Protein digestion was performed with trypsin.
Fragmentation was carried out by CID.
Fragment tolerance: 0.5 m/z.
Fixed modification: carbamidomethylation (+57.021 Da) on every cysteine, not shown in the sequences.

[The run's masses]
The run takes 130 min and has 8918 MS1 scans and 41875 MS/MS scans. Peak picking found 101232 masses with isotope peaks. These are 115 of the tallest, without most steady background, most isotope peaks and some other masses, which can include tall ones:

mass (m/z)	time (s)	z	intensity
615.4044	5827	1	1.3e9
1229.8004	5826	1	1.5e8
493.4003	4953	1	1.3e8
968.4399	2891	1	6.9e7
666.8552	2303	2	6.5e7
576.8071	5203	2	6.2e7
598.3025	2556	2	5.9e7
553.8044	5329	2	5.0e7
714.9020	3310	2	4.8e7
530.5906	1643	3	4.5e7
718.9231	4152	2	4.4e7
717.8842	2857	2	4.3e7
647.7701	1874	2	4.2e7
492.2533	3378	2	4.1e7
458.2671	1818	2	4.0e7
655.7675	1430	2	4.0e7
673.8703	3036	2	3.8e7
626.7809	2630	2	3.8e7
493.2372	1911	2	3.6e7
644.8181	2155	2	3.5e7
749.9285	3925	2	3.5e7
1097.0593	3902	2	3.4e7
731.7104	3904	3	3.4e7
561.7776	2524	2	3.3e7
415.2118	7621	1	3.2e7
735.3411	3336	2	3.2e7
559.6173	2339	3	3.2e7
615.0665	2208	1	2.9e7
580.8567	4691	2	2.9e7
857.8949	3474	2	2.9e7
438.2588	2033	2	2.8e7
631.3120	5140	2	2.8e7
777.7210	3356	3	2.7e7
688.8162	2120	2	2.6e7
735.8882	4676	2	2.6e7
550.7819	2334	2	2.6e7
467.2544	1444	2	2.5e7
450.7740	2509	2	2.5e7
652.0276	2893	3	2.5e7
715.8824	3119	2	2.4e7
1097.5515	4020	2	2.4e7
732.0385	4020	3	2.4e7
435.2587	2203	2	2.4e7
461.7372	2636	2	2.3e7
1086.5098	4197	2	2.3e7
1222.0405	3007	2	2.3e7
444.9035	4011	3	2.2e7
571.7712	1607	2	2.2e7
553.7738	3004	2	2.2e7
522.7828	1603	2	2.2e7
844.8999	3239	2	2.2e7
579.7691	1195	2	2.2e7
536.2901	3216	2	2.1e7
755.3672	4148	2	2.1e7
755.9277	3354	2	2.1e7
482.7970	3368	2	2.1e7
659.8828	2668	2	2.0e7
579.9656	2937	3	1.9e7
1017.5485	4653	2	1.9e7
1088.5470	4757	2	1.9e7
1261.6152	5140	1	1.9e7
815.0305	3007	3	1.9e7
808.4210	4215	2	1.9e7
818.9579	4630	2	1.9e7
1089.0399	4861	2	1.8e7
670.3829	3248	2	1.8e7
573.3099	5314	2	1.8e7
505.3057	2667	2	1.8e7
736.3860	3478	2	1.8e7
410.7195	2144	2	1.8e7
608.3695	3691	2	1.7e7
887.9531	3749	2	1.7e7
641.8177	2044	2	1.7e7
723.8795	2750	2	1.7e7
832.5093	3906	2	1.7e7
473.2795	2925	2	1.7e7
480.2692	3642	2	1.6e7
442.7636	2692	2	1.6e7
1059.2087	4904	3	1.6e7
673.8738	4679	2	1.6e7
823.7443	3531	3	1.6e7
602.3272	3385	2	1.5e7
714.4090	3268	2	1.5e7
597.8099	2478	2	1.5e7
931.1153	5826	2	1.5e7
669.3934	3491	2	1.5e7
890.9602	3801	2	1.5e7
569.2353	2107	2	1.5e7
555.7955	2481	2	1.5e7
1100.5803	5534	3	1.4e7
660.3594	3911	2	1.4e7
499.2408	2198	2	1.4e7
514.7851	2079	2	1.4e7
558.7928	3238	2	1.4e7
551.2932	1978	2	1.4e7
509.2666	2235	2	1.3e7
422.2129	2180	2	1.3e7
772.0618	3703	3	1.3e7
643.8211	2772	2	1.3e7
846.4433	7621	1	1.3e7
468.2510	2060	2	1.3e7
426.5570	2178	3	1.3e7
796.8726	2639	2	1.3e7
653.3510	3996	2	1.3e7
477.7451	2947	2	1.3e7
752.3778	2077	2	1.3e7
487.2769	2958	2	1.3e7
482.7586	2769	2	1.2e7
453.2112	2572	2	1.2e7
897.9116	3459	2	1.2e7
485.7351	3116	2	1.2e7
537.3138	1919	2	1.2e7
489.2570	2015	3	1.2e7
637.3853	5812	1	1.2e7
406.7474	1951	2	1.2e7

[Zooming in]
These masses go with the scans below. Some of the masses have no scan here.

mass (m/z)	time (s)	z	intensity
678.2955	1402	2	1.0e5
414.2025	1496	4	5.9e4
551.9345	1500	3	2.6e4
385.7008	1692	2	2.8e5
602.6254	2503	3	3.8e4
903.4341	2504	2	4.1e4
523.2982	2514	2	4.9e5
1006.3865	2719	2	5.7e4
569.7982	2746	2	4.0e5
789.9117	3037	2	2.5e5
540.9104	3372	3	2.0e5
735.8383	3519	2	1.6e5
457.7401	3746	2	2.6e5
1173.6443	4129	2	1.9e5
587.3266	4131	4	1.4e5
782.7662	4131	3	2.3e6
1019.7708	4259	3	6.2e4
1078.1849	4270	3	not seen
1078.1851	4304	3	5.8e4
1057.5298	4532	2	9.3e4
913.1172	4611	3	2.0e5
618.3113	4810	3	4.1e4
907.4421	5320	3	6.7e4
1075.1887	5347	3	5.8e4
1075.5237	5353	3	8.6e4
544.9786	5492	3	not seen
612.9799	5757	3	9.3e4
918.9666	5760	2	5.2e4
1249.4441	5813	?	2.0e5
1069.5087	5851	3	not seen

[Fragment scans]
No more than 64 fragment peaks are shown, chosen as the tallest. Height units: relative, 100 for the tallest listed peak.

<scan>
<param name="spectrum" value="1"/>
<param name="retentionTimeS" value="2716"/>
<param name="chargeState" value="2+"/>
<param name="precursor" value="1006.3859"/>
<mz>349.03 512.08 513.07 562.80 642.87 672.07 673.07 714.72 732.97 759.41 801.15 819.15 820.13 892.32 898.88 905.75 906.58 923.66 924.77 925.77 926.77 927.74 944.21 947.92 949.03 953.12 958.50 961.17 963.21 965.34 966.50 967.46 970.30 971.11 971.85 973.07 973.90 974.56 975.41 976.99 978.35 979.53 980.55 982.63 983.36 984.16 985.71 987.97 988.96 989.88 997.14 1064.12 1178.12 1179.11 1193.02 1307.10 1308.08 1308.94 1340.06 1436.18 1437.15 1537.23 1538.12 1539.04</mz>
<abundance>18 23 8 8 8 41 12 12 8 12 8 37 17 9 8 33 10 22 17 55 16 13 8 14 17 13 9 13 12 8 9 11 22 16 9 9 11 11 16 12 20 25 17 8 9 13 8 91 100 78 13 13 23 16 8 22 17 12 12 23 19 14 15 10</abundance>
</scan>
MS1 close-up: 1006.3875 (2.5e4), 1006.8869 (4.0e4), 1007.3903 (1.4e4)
Peak annotations: 349.03 -> y3; 512.08 -> y4; 672.07 -> y5; 819.15 -> y6; 947.92 -> y7; 1178.12 -> y9; 1307.10 -> y10; 1436.18 -> y11; 1537.23 -> y12; 905.75 -> y14^2; 949.03 -> b8; 1064.12 -> b9; 1193.02 -> b10; 801.15 -> y6-18; 997.14 -> precursor-18^2; 513.07 -> y4 13C; 673.07 -> y5 13C; 820.13 -> y6 13C; 1179.11 -> y9 13C; 1308.08 -> y10 13C; 1437.15 -> y11 13C; 1538.12 -> y12 13C
Rank 1: SNCLTEEDDEFCYSSR (0.99)

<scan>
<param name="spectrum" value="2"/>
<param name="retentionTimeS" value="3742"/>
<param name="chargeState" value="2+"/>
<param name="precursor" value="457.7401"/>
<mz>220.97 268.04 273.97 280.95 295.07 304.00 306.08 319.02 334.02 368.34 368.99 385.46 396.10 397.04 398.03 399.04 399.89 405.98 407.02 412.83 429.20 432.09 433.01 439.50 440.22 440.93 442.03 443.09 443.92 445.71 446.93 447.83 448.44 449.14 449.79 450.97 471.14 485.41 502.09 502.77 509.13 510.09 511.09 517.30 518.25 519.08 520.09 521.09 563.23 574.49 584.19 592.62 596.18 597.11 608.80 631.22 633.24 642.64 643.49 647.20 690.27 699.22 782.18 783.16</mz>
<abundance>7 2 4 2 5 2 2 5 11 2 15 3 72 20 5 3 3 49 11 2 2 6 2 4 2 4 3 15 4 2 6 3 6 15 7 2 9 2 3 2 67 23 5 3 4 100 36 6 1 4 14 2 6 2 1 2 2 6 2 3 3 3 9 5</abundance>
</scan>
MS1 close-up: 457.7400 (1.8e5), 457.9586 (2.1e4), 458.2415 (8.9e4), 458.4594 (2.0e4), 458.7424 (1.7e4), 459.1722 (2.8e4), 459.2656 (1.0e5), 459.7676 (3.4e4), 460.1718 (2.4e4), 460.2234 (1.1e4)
Peak annotations: 319.02 -> y2; 405.98 -> y3; 519.08 -> y4; 647.20 -> y5; 396.10 -> b4; 509.13 -> b5; 596.18 -> b6; 782.18 -> b7; 502.09 -> y4-17; 397.04 -> b4 13C; 407.02 -> y3 13C; 510.09 -> b5 13C; 520.09 -> y4 13C; 597.11 -> b6 13C; 783.16 -> b7 13C
Rank 1: GPLQISWN (0.65); GPIQLSWN (0.05); GPIQISWN (0.05); GPLQLSWN (0.05)
These differ only by I and L, which have the same mass.

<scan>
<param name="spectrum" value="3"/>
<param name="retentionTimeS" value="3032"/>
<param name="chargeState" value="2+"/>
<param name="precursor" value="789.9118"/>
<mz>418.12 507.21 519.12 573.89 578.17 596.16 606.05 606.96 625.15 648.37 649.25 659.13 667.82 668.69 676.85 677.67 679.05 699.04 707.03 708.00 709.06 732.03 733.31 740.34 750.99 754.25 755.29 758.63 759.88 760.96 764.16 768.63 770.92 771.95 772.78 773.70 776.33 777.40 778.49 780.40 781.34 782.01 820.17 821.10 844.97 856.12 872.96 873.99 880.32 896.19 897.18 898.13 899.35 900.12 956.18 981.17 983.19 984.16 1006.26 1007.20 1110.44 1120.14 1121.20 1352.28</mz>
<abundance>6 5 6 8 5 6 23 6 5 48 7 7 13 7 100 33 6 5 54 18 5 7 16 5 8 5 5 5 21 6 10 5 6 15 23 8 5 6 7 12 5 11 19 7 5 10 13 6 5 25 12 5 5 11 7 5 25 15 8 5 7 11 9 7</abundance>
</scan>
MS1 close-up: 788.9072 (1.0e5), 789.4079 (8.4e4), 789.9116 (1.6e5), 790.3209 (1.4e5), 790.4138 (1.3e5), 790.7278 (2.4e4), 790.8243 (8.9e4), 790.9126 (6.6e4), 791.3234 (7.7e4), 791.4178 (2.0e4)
Peak annotations: 507.21 -> y5; 896.19 -> y8; 983.19 -> y9; 648.37 -> y12^2; 676.85 -> y13^2; 733.31 -> y14^2; 596.16 -> b6; 667.82 -> y13-18^2; 578.17 -> b6-18; 897.18 -> y8 13C; 984.16 -> y9 13C
Rank 1: ILGPSQSPYEGGVFK (0.99)

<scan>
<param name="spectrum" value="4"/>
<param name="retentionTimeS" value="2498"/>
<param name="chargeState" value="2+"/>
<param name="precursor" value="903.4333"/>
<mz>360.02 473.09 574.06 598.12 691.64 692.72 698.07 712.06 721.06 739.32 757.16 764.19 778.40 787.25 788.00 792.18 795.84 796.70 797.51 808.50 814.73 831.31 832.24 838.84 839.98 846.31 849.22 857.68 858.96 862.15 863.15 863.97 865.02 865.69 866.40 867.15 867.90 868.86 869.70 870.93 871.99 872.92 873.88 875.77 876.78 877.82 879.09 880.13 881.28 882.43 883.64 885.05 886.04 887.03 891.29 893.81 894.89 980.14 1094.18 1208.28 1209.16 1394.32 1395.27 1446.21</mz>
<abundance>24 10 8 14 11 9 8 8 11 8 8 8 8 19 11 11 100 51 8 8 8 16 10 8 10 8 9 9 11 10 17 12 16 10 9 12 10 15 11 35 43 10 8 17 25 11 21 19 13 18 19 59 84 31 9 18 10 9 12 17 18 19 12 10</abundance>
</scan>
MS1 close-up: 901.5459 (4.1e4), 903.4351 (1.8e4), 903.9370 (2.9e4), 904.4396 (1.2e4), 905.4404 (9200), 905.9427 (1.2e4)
Peak annotations: 360.02 -> y3; 473.09 -> y4; 574.06 -> y5; 721.06 -> y6; 792.18 -> y7; 879.09 -> y8; 980.14 -> y9; 1094.18 -> y10; 1208.28 -> y11; 1394.32 -> y12; 795.84 -> y14^2; 831.31 -> y15^2; 598.12 -> b6; 712.06 -> b7; 862.15 -> y8-17; 1395.27 -> y12 13C
Rank 1: SGAPVWNNTSAM[+15.9949]TIGQR (0.99)

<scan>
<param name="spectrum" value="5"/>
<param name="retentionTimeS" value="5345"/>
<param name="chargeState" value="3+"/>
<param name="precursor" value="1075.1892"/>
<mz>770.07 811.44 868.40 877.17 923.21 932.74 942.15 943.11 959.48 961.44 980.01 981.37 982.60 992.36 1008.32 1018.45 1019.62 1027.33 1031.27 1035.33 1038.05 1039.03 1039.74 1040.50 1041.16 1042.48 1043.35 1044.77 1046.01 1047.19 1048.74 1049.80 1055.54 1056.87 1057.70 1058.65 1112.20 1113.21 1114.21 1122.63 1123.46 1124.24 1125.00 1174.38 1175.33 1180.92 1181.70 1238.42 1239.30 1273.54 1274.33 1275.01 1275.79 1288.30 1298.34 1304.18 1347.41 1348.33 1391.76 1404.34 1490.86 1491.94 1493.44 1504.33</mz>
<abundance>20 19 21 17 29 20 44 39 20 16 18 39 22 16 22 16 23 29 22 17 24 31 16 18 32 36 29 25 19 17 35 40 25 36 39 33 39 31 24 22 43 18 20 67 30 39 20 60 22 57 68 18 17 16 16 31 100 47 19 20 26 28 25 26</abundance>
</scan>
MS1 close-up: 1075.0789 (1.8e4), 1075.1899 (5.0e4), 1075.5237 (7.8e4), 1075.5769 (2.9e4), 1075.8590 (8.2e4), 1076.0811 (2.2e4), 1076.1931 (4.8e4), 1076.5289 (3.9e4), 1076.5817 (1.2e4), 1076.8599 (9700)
Peak annotations: 770.07 -> y5; 942.15 -> y7; 1041.16 -> y8; 1112.20 -> y9; 981.37 -> y17^2; 1031.27 -> y18^2; 1123.46 -> y20^2; 1180.92 -> y21^2; 1238.42 -> y22^2; 1273.54 -> y23^2; 1347.41 -> y24^2; 1490.86 -> y26^2; 1056.87 -> b19^2; 1113.21 -> y9 13C
Rank 1: QDTWFADDSPVVQNKPVAIAVGDWFFDR (0.90)

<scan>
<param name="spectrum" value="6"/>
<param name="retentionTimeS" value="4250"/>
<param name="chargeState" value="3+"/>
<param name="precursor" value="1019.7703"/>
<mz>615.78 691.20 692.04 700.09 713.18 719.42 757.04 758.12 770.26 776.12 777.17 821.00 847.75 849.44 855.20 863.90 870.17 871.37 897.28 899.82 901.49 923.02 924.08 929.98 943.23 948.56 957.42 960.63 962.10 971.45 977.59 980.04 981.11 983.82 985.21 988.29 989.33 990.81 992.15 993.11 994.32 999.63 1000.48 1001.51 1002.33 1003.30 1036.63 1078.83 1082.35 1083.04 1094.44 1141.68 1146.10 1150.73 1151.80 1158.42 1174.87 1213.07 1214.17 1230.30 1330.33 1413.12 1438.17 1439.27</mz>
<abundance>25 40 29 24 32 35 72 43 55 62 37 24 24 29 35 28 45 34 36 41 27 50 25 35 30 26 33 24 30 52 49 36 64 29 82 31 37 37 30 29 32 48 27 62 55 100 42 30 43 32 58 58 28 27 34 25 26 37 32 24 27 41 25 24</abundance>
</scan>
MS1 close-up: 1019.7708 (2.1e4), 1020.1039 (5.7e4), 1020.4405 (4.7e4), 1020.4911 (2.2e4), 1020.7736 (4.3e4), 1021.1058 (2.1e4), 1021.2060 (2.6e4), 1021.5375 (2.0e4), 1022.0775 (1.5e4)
Peak annotations: 700.09 -> y6; 757.04 -> y7; 870.17 -> y8; 985.21 -> y9; 691.20 -> y13^2; 770.26 -> y15^2; 899.82 -> y17^2; 1078.83 -> y20^2; 923.02 -> b16^2; 980.04 -> b17^2; 1036.63 -> b18^2; 1094.44 -> b19^2; 1150.73 -> b20^2; 948.56 -> y25^3 or y18-17^2; 1330.33 -> b24-17^2 or b24-18^2; 758.12 -> y7 13C
Rank 1: VDWDKWADEDEETGPADLDLGGM[+15.9949]DFSK (0.90)

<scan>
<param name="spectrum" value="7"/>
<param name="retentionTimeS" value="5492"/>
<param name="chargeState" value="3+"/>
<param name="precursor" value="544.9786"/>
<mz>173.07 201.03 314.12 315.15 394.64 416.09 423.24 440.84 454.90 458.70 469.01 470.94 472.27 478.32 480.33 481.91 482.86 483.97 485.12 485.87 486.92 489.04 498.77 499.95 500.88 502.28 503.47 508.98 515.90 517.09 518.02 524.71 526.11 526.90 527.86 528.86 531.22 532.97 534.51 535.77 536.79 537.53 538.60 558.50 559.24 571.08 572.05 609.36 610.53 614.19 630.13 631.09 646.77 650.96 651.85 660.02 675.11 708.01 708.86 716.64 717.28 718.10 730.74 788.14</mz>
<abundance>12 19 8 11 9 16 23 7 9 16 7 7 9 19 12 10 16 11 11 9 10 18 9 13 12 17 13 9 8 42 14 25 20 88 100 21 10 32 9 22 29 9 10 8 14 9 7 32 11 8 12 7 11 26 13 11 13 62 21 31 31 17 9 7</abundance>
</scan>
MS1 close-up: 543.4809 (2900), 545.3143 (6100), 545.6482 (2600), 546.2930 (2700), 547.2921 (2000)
Peak annotations: 315.15 -> y3; 416.09 -> y4; 517.09 -> y5; 630.13 -> y6; 717.28 -> y7; 423.24 -> y8^2; 716.64 -> y13^2; 201.03 -> b2; 314.12 -> b3; 394.64 -> b7^2; 458.70 -> b8^2; 502.28 -> b9^2; 558.50 -> b10^2; 609.36 -> b11^2; 660.02 -> b12^2 or y12^2; 708.01 -> b13^2 or y13-18^2; 518.02 -> y5 13C; 718.10 -> y7 13C
Rank 1: SIIVDFIQSLTTPAK (0.99)

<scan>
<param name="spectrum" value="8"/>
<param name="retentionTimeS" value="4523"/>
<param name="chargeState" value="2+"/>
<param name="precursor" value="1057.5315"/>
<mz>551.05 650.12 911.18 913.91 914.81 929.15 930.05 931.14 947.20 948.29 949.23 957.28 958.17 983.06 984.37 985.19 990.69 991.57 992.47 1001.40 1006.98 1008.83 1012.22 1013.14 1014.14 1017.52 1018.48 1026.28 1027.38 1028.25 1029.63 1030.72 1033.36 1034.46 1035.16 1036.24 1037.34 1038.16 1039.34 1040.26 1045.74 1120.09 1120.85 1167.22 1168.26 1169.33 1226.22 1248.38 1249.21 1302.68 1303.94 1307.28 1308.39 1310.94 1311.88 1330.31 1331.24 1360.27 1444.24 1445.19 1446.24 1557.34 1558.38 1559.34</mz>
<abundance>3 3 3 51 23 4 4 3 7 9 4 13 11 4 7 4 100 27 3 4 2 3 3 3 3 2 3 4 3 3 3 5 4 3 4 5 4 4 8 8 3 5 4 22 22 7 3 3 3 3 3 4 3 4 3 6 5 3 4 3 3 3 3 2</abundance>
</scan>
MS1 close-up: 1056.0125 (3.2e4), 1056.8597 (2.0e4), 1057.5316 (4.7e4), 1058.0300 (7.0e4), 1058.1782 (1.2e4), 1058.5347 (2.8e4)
Peak annotations: 551.05 -> y5; 650.12 -> y6; 1167.22 -> y11; 1330.31 -> y12; 913.91 -> y17^2; 957.28 -> y18^2; 947.20 -> b9; 948.29 -> y18-18^2; 929.15 -> b9-18; 930.05 -> b9-17; 1026.28 -> b10-18; 1331.24 -> y12 13C
Rank 1: LSSPGDLNYPSFSVVFEAGK (0.65)

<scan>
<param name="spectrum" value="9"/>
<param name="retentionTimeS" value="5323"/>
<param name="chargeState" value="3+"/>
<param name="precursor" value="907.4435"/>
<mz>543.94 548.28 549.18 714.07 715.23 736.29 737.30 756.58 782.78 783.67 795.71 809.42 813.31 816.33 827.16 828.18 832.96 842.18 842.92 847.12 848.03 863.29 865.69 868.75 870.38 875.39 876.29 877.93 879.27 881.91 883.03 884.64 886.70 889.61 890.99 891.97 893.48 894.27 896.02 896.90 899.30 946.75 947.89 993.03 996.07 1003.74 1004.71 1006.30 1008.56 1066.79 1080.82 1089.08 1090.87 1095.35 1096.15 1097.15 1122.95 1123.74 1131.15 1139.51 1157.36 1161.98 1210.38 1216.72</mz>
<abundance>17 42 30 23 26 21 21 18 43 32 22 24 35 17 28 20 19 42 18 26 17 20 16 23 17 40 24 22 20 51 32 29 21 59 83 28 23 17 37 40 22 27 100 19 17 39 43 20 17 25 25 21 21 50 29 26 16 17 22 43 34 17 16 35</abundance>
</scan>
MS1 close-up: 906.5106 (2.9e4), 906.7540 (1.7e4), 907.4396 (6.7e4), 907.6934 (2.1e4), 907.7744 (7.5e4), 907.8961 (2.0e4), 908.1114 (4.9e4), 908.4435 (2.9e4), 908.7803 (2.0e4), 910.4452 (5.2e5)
Peak annotations: 736.29 -> y5; 1095.35 -> y8; 548.28 -> y8^2; 782.78 -> y12^2; 947.89 -> y15^2; 1003.74 -> y16^2; 1089.08 -> y18^2; 1139.51 -> y19^2; 543.94 -> b5; 714.07 -> b7; 827.16 -> b8; 813.31 -> b15^2; 993.03 -> b18^2; 1216.72 -> b21^2; 1096.15 -> y8 13C
Rank 1: [-17.0265]-QIAFTGLLSNKPEENPDFFNWNR (0.99)

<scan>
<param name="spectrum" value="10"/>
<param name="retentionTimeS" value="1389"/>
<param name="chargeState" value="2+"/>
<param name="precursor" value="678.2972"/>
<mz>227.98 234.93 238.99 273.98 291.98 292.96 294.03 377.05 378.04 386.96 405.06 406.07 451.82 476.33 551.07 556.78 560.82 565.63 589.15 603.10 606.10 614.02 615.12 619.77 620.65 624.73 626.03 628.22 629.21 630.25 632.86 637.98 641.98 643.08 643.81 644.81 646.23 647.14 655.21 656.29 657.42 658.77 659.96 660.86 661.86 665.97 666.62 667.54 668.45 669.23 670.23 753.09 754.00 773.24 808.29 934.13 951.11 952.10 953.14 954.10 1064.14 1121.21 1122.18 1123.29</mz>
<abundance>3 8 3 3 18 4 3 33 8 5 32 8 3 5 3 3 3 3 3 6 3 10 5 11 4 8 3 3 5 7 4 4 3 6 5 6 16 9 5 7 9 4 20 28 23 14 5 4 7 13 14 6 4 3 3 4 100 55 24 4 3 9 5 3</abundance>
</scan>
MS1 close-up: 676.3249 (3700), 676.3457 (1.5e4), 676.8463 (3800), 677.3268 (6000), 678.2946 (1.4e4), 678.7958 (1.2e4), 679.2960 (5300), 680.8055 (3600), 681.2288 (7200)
Peak annotations: 551.07 -> y4; 665.97 -> y5; 753.09 -> y6; 377.05 -> y6^2; 951.11 -> y8; 1121.21 -> y10; 234.93 -> b2; 291.98 -> b3; 405.06 -> b4; 603.10 -> b6; 273.98 -> b3-18; 386.96 -> b4-18; 669.23 -> precursor-18^2; 406.07 -> b4 13C; 754.00 -> y6 13C; 952.10 -> y8 13C; 1122.18 -> y10 13C
Rank 1: SM[+15.9949]GLPTSDEM[+15.9949]QK (0.45)

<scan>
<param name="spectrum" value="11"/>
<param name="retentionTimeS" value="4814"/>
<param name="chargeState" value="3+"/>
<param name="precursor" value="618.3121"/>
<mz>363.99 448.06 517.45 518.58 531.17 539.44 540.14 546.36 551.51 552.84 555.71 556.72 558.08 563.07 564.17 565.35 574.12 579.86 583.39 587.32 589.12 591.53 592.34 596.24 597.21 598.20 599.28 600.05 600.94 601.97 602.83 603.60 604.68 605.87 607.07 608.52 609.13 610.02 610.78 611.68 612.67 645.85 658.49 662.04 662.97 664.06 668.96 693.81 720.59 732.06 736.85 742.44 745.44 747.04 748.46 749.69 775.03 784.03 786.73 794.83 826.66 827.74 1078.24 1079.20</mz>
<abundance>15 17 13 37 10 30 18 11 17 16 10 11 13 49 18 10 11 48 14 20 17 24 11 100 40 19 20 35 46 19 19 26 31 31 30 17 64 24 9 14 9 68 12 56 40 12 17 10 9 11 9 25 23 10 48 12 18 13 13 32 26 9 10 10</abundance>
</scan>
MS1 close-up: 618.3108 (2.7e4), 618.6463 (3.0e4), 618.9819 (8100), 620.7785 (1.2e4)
Peak annotations: 448.06 -> y3; 563.07 -> y4; 662.04 -> y5; 745.44 -> y12^2; 794.83 -> y13^2; 596.24 -> b10^2; 645.85 -> b11^2; 564.17 -> y4 13C
Rank 1: TYVPEM[+15.9949]VELLVDCLR (0.90)

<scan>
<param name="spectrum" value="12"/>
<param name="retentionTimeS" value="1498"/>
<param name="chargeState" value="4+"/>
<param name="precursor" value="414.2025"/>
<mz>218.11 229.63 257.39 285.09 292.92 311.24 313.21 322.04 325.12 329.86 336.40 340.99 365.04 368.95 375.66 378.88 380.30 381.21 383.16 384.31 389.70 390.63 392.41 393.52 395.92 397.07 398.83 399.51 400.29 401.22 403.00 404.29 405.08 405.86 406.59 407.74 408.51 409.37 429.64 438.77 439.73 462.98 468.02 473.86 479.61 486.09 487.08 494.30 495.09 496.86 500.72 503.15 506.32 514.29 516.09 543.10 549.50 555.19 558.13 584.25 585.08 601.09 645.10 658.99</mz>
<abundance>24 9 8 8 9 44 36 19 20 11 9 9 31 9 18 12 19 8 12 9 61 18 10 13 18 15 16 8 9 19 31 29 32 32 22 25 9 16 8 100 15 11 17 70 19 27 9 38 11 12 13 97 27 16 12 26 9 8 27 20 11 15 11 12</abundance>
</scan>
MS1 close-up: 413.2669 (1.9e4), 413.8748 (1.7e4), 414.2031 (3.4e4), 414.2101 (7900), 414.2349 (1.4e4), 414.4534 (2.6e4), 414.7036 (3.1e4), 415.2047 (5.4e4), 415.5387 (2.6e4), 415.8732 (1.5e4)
Peak annotations: 218.11 -> y2; 365.04 -> y7^2; 438.77 -> y8^2; 503.15 -> y9^2; 389.70 -> b6^2
Rank 1: LRSEYEFGHTTDAK (0.98)

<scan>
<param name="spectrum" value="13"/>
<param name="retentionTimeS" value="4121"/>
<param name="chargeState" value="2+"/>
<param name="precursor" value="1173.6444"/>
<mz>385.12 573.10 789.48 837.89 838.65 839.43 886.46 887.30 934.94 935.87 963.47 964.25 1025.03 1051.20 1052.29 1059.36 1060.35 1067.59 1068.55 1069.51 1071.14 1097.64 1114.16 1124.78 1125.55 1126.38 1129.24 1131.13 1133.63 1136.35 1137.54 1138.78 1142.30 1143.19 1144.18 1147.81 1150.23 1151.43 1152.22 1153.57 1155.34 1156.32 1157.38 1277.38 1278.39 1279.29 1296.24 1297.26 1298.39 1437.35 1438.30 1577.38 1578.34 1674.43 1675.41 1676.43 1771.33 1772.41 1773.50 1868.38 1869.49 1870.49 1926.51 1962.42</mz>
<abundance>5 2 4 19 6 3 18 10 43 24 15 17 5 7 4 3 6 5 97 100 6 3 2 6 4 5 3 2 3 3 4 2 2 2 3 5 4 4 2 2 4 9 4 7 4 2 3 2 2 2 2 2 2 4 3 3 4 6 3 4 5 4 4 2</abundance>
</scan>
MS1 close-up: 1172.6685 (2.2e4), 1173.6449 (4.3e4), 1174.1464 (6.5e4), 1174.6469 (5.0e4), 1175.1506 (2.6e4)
Peak annotations: 385.12 -> y3; 1069.51 -> y10; 789.48 -> y16^2; 837.89 -> y17^2; 886.46 -> y18^2; 934.94 -> y19^2; 1068.55 -> y22^2; 963.47 -> b10
Rank 1: PIPIGPPPPPSGGLPGTLNSDLPR (0.90)

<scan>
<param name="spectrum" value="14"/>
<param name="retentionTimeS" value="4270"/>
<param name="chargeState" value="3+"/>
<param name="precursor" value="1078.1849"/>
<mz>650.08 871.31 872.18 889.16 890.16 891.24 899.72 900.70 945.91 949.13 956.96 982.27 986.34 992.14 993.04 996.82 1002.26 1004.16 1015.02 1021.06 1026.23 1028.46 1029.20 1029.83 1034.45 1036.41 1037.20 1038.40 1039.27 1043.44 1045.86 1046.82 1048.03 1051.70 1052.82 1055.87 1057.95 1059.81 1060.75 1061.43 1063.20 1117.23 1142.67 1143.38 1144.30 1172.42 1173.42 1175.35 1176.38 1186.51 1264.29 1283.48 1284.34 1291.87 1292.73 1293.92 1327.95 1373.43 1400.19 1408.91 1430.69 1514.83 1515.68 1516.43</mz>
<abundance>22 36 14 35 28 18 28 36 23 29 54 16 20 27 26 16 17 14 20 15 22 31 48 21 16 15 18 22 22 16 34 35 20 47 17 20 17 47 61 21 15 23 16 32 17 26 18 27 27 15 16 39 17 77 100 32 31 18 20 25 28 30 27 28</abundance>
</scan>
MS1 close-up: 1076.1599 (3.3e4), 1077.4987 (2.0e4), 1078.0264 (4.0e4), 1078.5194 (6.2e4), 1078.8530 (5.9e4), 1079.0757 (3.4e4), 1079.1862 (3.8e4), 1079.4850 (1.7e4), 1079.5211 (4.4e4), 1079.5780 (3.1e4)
Peak annotations: 1045.86 -> y18^2; 1143.38 -> y20^2; 1186.51 -> y21^2; 1430.69 -> y25^2; 1029.20 -> y27^3; 1142.67 -> b10; 1172.42 -> b20^2; 1327.95 -> b23^2; 1028.46 -> b9-17; 1400.19 -> b24-18^2
Rank 1: FPQNYPNSPPTVTFTSEIWHPNVYPDGK (0.90)

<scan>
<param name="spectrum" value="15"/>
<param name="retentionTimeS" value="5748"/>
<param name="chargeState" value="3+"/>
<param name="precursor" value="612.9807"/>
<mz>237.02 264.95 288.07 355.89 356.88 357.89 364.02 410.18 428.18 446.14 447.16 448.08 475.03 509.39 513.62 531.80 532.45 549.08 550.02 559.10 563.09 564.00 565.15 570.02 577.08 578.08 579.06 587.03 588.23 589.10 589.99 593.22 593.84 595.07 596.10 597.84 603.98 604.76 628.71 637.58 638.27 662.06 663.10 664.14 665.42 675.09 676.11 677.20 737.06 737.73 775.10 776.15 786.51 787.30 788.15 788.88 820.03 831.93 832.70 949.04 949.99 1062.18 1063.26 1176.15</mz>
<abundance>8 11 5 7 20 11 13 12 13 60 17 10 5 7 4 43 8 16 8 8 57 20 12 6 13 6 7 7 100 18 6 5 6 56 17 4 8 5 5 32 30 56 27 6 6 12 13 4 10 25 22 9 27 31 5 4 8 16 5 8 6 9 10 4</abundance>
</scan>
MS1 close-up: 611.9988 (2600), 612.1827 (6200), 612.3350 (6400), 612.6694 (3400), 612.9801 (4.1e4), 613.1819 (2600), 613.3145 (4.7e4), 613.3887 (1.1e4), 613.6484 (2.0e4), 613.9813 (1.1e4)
Relative to scan 11, this peptide measures about 15.99 Da lighter. The peaks in common include scan 11's y4 and y5. Shifted by that mass, divided by the ion's charge: scan 11's b10^2 to 588.23, b11^2 to 637.58, y12^2 to 737.73, y13^2 to 787.30.
Peak annotations: 288.07 -> y2; 563.09 -> y4; 662.06 -> y5; 509.39 -> y8^2; 737.73 -> y12^2; 787.30 -> y13^2; 264.95 -> b2; 364.02 -> b3; 820.03 -> b7; 475.03 -> b8^2; 1062.18 -> b9; 531.80 -> b9^2; 588.23 -> b10^2; 637.58 -> b11^2; 831.93 -> b14^2; 628.71 -> b11-18^2; 237.02 -> a2; 775.10 -> y6 or b13^2; 564.00 -> y4 13C; 663.10 -> y5 13C
Rank 1: TYVPEMVELLVDCLR (0.99)

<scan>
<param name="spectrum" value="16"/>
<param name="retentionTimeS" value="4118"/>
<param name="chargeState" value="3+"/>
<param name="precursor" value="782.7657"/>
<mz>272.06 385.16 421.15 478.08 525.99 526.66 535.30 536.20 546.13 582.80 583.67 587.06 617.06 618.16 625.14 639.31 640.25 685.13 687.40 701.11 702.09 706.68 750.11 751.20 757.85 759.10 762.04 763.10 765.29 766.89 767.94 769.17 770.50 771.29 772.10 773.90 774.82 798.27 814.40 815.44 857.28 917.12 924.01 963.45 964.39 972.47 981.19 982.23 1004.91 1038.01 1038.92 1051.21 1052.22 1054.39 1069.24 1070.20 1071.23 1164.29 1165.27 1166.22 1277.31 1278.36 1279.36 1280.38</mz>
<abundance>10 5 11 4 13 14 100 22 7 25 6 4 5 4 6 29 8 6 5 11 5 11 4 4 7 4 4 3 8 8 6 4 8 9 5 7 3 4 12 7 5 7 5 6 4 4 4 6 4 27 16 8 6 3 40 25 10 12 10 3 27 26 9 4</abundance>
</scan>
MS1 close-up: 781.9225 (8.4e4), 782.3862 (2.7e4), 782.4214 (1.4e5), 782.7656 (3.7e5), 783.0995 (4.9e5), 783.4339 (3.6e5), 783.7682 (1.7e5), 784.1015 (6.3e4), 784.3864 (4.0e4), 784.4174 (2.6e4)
Peak annotations: 272.06 -> y2; 587.06 -> y5; 701.11 -> y6; 1069.24 -> y10; 535.30 -> y10^2; 421.15 -> b4; 478.08 -> b5; 1164.29 -> b13; 582.80 -> b13^2; 1277.31 -> b14; 639.31 -> b14^2; 766.89 -> b17^2; 924.01 -> b20^2; 1038.01 -> b22^2; 751.20 -> b8-18; 814.40 -> y7 or b18-18^2; 702.09 -> y6 13C; 1070.20 -> y10 13C; 1165.27 -> b13 13C; 1278.36 -> b14 13C
Rank 1: PIPIGPPPPPSGGLPGTLNSDLPR (0.99)

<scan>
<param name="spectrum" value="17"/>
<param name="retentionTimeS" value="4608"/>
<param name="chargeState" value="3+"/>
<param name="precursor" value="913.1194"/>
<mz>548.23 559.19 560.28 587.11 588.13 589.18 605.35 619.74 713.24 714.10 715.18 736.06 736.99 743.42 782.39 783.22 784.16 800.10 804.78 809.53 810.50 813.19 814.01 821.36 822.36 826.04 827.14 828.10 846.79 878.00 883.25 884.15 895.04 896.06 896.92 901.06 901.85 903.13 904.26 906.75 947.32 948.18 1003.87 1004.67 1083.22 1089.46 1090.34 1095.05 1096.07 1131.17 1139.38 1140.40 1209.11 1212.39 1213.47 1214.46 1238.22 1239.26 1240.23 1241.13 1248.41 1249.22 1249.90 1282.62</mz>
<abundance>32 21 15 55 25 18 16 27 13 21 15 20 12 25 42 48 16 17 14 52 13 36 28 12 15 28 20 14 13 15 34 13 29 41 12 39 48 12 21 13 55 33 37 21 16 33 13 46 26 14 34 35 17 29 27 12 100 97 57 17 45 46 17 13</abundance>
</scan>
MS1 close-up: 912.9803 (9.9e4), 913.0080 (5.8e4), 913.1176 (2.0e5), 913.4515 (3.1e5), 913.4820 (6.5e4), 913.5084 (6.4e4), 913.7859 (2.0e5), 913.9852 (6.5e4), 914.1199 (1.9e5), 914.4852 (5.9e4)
Relative to scan 9, the neutral mass is about 17.03 Da heavier. Shared peaks include that scan's y12^2, y16^2, y18^2 and y19^2.
Peak annotations: 883.25 -> y6; 605.35 -> y9^2; 783.22 -> y12^2; 846.79 -> y13^2; 904.26 -> y14^2; 947.32 -> y15^2; 1003.87 -> y16^2; 1089.46 -> y18^2; 1139.38 -> y19^2; 1248.41 -> y21^2; 884.15 -> y6 13C
Rank 1: QIAFTGLLSNKPEENPDFFNWNR (0.99)

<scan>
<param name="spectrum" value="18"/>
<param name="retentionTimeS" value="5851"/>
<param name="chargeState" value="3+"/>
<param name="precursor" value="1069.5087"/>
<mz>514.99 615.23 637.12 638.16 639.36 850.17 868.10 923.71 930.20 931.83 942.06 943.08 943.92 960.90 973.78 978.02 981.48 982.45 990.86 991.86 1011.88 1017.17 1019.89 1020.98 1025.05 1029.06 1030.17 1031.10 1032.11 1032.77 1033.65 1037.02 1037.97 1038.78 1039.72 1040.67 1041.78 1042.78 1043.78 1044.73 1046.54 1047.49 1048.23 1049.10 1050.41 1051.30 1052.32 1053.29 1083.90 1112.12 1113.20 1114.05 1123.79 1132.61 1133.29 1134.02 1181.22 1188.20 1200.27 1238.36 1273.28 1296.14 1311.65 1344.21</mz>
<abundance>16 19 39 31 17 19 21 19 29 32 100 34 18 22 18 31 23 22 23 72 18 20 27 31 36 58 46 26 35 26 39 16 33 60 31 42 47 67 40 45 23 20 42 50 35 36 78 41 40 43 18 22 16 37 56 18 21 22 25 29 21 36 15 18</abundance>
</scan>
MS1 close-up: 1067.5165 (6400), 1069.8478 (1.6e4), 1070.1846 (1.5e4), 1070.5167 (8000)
Against scan 5, the neutral mass is about 17.04 Da lighter. Recurring here: that scan's y7, y9, y17^2, y22^2 and y23^2. Shifted by that mass, divided by the ion's charge: scan 5's b19^2 to 1048.23.
Peak annotations: 942.06 -> y7; 1112.12 -> y9; 1296.14 -> y11; 931.83 -> y16^2; 981.48 -> y17^2; 1238.36 -> y22^2; 1273.28 -> y23^2; 1049.10 -> b9; 1344.21 -> b12; 1048.23 -> b19^2; 1133.29 -> b21^2; 1311.65 -> b24^2; 1123.79 -> b21-18^2; 868.10 -> y6-17 or y15^2; 943.08 -> y7 13C; 1113.20 -> y9 13C
Rank 1: [-17.0265]-QDTWFADDSPVVQNKPVAIAVGDWFFDR (0.90)

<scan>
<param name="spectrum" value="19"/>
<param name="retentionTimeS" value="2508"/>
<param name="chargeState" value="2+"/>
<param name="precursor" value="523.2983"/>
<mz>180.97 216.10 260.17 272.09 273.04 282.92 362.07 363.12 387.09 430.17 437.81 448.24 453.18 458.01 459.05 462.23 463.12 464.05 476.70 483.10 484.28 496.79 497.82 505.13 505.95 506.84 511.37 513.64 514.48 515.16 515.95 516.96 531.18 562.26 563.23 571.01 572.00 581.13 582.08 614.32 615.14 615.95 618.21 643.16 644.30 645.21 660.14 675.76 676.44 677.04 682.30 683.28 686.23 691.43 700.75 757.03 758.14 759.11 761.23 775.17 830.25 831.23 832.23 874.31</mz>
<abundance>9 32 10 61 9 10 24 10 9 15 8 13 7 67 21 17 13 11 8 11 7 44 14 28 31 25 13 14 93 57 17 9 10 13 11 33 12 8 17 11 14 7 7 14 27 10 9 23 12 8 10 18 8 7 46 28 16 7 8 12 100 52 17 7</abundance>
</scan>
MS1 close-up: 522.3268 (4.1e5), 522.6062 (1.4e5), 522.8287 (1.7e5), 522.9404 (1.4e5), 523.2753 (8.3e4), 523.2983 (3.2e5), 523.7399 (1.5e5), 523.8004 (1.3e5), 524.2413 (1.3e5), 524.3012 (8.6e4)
Peak annotations: 260.17 -> y2; 430.17 -> y4; 531.18 -> y5; 644.30 -> y6; 387.09 -> y7^2; 830.25 -> y8; 216.10 -> b2; 273.04 -> b3; 515.16 -> b5; 514.48 -> precursor-18^2; 645.21 -> y6 13C; 831.23 -> y8 13C
Rank 1: SQGELTGILK (0.65)

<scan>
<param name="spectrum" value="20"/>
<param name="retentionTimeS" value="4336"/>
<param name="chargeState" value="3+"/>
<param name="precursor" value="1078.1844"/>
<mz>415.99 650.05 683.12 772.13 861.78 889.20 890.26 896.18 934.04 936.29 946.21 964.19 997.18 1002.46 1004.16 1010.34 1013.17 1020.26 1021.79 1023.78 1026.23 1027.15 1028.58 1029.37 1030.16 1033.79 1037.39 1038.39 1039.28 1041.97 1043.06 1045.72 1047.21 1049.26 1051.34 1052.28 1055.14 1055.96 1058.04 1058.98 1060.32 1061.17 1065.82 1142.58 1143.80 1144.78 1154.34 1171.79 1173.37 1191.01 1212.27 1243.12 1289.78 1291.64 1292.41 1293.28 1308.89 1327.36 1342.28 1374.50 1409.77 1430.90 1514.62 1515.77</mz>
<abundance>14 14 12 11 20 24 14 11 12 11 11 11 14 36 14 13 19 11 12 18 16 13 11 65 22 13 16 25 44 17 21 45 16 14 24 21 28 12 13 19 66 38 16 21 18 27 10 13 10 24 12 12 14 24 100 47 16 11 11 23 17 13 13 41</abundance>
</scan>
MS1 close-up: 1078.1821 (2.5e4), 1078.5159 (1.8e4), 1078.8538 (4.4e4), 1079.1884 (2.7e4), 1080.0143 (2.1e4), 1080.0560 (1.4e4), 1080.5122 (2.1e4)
The same precursor as scan 14. The peaks in common include scan 14's b10, y25^2 and y27^3.
Peak annotations: 946.21 -> y16^2; 1292.41 -> y23^2; 1430.90 -> y25^2; 997.18 -> y26^3; 1029.37 -> y27^3; 1045.72 -> b9; 1142.58 -> b10; 1028.58 -> b9-17; 1002.46 -> b18-18^2
Rank 1: FPQNYPNSPPTVTFTSEIWHPNVYPDGK (0.90)

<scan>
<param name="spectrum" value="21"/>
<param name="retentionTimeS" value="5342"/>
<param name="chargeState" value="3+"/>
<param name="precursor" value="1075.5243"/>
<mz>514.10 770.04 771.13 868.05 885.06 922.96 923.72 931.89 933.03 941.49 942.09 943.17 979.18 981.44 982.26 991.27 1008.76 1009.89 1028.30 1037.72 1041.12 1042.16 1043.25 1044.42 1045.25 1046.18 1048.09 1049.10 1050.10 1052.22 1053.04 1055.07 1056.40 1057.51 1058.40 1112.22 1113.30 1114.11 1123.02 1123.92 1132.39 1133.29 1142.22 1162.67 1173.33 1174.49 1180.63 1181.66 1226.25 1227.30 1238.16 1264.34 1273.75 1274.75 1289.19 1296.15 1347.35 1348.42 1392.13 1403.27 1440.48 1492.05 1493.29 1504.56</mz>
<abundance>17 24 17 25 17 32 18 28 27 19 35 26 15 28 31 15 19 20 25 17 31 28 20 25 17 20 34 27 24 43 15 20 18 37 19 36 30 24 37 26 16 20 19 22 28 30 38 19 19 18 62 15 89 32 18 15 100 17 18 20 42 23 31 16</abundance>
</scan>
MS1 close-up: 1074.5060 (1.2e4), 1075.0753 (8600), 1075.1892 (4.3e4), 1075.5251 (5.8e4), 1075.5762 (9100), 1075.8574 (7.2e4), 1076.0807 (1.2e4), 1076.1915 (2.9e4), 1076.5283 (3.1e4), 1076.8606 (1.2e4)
Peak annotations: 770.04 -> y5; 885.06 -> y6; 942.09 -> y7; 1041.12 -> y8; 1112.22 -> y9; 931.89 -> y16^2; 981.44 -> y17^2; 1123.02 -> y20^2; 1180.63 -> y21^2; 1238.16 -> y22^2; 1273.75 -> y23^2; 1347.35 -> y24^2; 1440.48 -> y25^2; 979.18 -> b8; 1056.40 -> b19^2; 1132.39 -> b21-18^2; 868.05 -> y15^2 or y6-17; 943.17 -> y7 13C; 1113.30 -> y9 13C
Rank 1: QDTWFADDSPVVQNKPVAIAVGDWFFDR with an M+1 precursor (0.99)

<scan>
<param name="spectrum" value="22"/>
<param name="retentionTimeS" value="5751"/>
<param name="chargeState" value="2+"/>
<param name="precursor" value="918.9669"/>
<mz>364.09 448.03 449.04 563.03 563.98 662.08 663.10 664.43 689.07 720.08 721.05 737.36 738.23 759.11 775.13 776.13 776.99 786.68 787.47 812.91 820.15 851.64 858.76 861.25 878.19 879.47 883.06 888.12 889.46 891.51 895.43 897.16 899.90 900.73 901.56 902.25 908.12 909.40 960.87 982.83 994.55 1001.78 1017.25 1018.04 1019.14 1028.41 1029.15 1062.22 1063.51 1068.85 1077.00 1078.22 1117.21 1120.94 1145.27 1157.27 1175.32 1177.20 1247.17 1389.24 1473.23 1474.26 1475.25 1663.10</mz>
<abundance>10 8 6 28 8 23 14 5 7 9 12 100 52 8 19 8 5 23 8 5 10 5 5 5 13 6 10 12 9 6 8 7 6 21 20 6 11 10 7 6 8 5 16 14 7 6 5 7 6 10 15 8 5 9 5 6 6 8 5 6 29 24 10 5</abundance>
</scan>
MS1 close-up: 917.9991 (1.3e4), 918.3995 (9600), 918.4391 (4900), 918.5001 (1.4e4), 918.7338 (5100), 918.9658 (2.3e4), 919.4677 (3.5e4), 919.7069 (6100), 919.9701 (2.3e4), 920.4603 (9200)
Same neutral mass as scan 15, at another charge and at about the same time. Recurring here: that scan's b3, b7, b9, y4, y5 and y12^2.
Peak annotations: 448.03 -> y3; 563.03 -> y4; 662.08 -> y5; 775.13 -> y6; 888.12 -> y7; 1017.25 -> y8; 737.36 -> y12^2; 786.68 -> y13^2; 364.09 -> b3; 721.05 -> b6; 820.15 -> b7; 1062.22 -> b9; 1175.32 -> b10; 1157.27 -> b10-18; 563.98 -> y4 13C; 776.13 -> y6 13C
Rank 1: TYVPEMVELLVDCLR (0.99)

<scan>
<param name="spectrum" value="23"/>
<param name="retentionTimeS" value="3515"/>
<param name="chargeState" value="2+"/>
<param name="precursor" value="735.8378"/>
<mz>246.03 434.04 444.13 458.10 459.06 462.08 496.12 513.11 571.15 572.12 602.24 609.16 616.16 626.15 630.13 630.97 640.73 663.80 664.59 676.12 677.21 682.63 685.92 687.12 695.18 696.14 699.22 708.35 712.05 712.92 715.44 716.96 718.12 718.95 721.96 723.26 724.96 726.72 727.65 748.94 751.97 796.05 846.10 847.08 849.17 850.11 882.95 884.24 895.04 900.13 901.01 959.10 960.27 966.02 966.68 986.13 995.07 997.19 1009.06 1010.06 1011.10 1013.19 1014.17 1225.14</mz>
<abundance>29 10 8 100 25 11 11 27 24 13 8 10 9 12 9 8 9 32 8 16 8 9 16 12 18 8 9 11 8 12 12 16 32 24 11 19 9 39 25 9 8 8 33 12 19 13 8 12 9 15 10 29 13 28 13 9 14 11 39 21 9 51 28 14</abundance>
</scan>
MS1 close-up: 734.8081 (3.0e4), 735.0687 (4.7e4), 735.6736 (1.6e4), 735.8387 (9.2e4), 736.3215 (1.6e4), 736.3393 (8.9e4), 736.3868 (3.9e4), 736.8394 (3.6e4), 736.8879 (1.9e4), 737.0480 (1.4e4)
Peak annotations: 246.03 -> y2; 458.10 -> y4; 571.15 -> y5; 849.17 -> y7; 1009.06 -> y8; 663.80 -> y11^2; 462.08 -> b5; 900.13 -> b8; 1013.19 -> b9; 1225.14 -> b11; 444.13 -> b5-18; 995.07 -> b9-18; 434.04 -> a5; 726.72 -> precursor-18^2; 459.06 -> y4 13C; 850.11 -> y7 13C; 901.01 -> b8 13C; 1010.06 -> y8 13C; 1014.17 -> b9 13C
Rank 1: SGFGLCYDIPDAR (0.99)

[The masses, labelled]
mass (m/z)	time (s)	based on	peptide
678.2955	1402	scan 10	SM[+15.9949]GLPTSDEM[+15.9949]QK (only a guess)
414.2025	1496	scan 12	LRSEYEFGHTTDAK
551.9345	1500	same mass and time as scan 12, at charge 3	LRSEYEFGHTTDAK
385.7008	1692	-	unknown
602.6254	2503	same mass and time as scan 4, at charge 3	SGAPVWNNTSAM[+15.9949]TIGQR
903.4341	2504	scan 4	SGAPVWNNTSAM[+15.9949]TIGQR
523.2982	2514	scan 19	SQGELTGILK (uncertain)
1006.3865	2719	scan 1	SNCLTEEDDEFCYSSR
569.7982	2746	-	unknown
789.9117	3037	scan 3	ILGPSQSPYEGGVFK
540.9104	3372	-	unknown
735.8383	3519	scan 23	SGFGLCYDIPDAR
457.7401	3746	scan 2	GPLQISWN (I or L uncertain)
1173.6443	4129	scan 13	PIPIGPPPPPSGGLPGTLNSDLPR
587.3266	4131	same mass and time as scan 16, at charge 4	PIPIGPPPPPSGGLPGTLNSDLPR
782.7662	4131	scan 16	PIPIGPPPPPSGGLPGTLNSDLPR
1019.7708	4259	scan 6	VDWDKWADEDEETGPADLDLGGM[+15.9949]DFSK
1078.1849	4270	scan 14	FPQNYPNSPPTVTFTSEIWHPNVYPDGK
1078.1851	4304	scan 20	FPQNYPNSPPTVTFTSEIWHPNVYPDGK
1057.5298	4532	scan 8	LSSPGDLNYPSFSVVFEAGK (uncertain)
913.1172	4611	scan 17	QIAFTGLLSNKPEENPDFFNWNR
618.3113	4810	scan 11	TYVPEM[+15.9949]VELLVDCLR
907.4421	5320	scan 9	[-17.0265]-QIAFTGLLSNKPEENPDFFNWNR
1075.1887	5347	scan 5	QDTWFADDSPVVQNKPVAIAVGDWFFDR
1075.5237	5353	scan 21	QDTWFADDSPVVQNKPVAIAVGDWFFDR with an M+1 precursor
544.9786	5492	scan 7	SIIVDFIQSLTTPAK
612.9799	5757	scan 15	TYVPEMVELLVDCLR
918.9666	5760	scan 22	TYVPEMVELLVDCLR
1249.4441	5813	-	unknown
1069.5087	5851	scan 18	[-17.0265]-QDTWFADDSPVVQNKPVAIAVGDWFFDR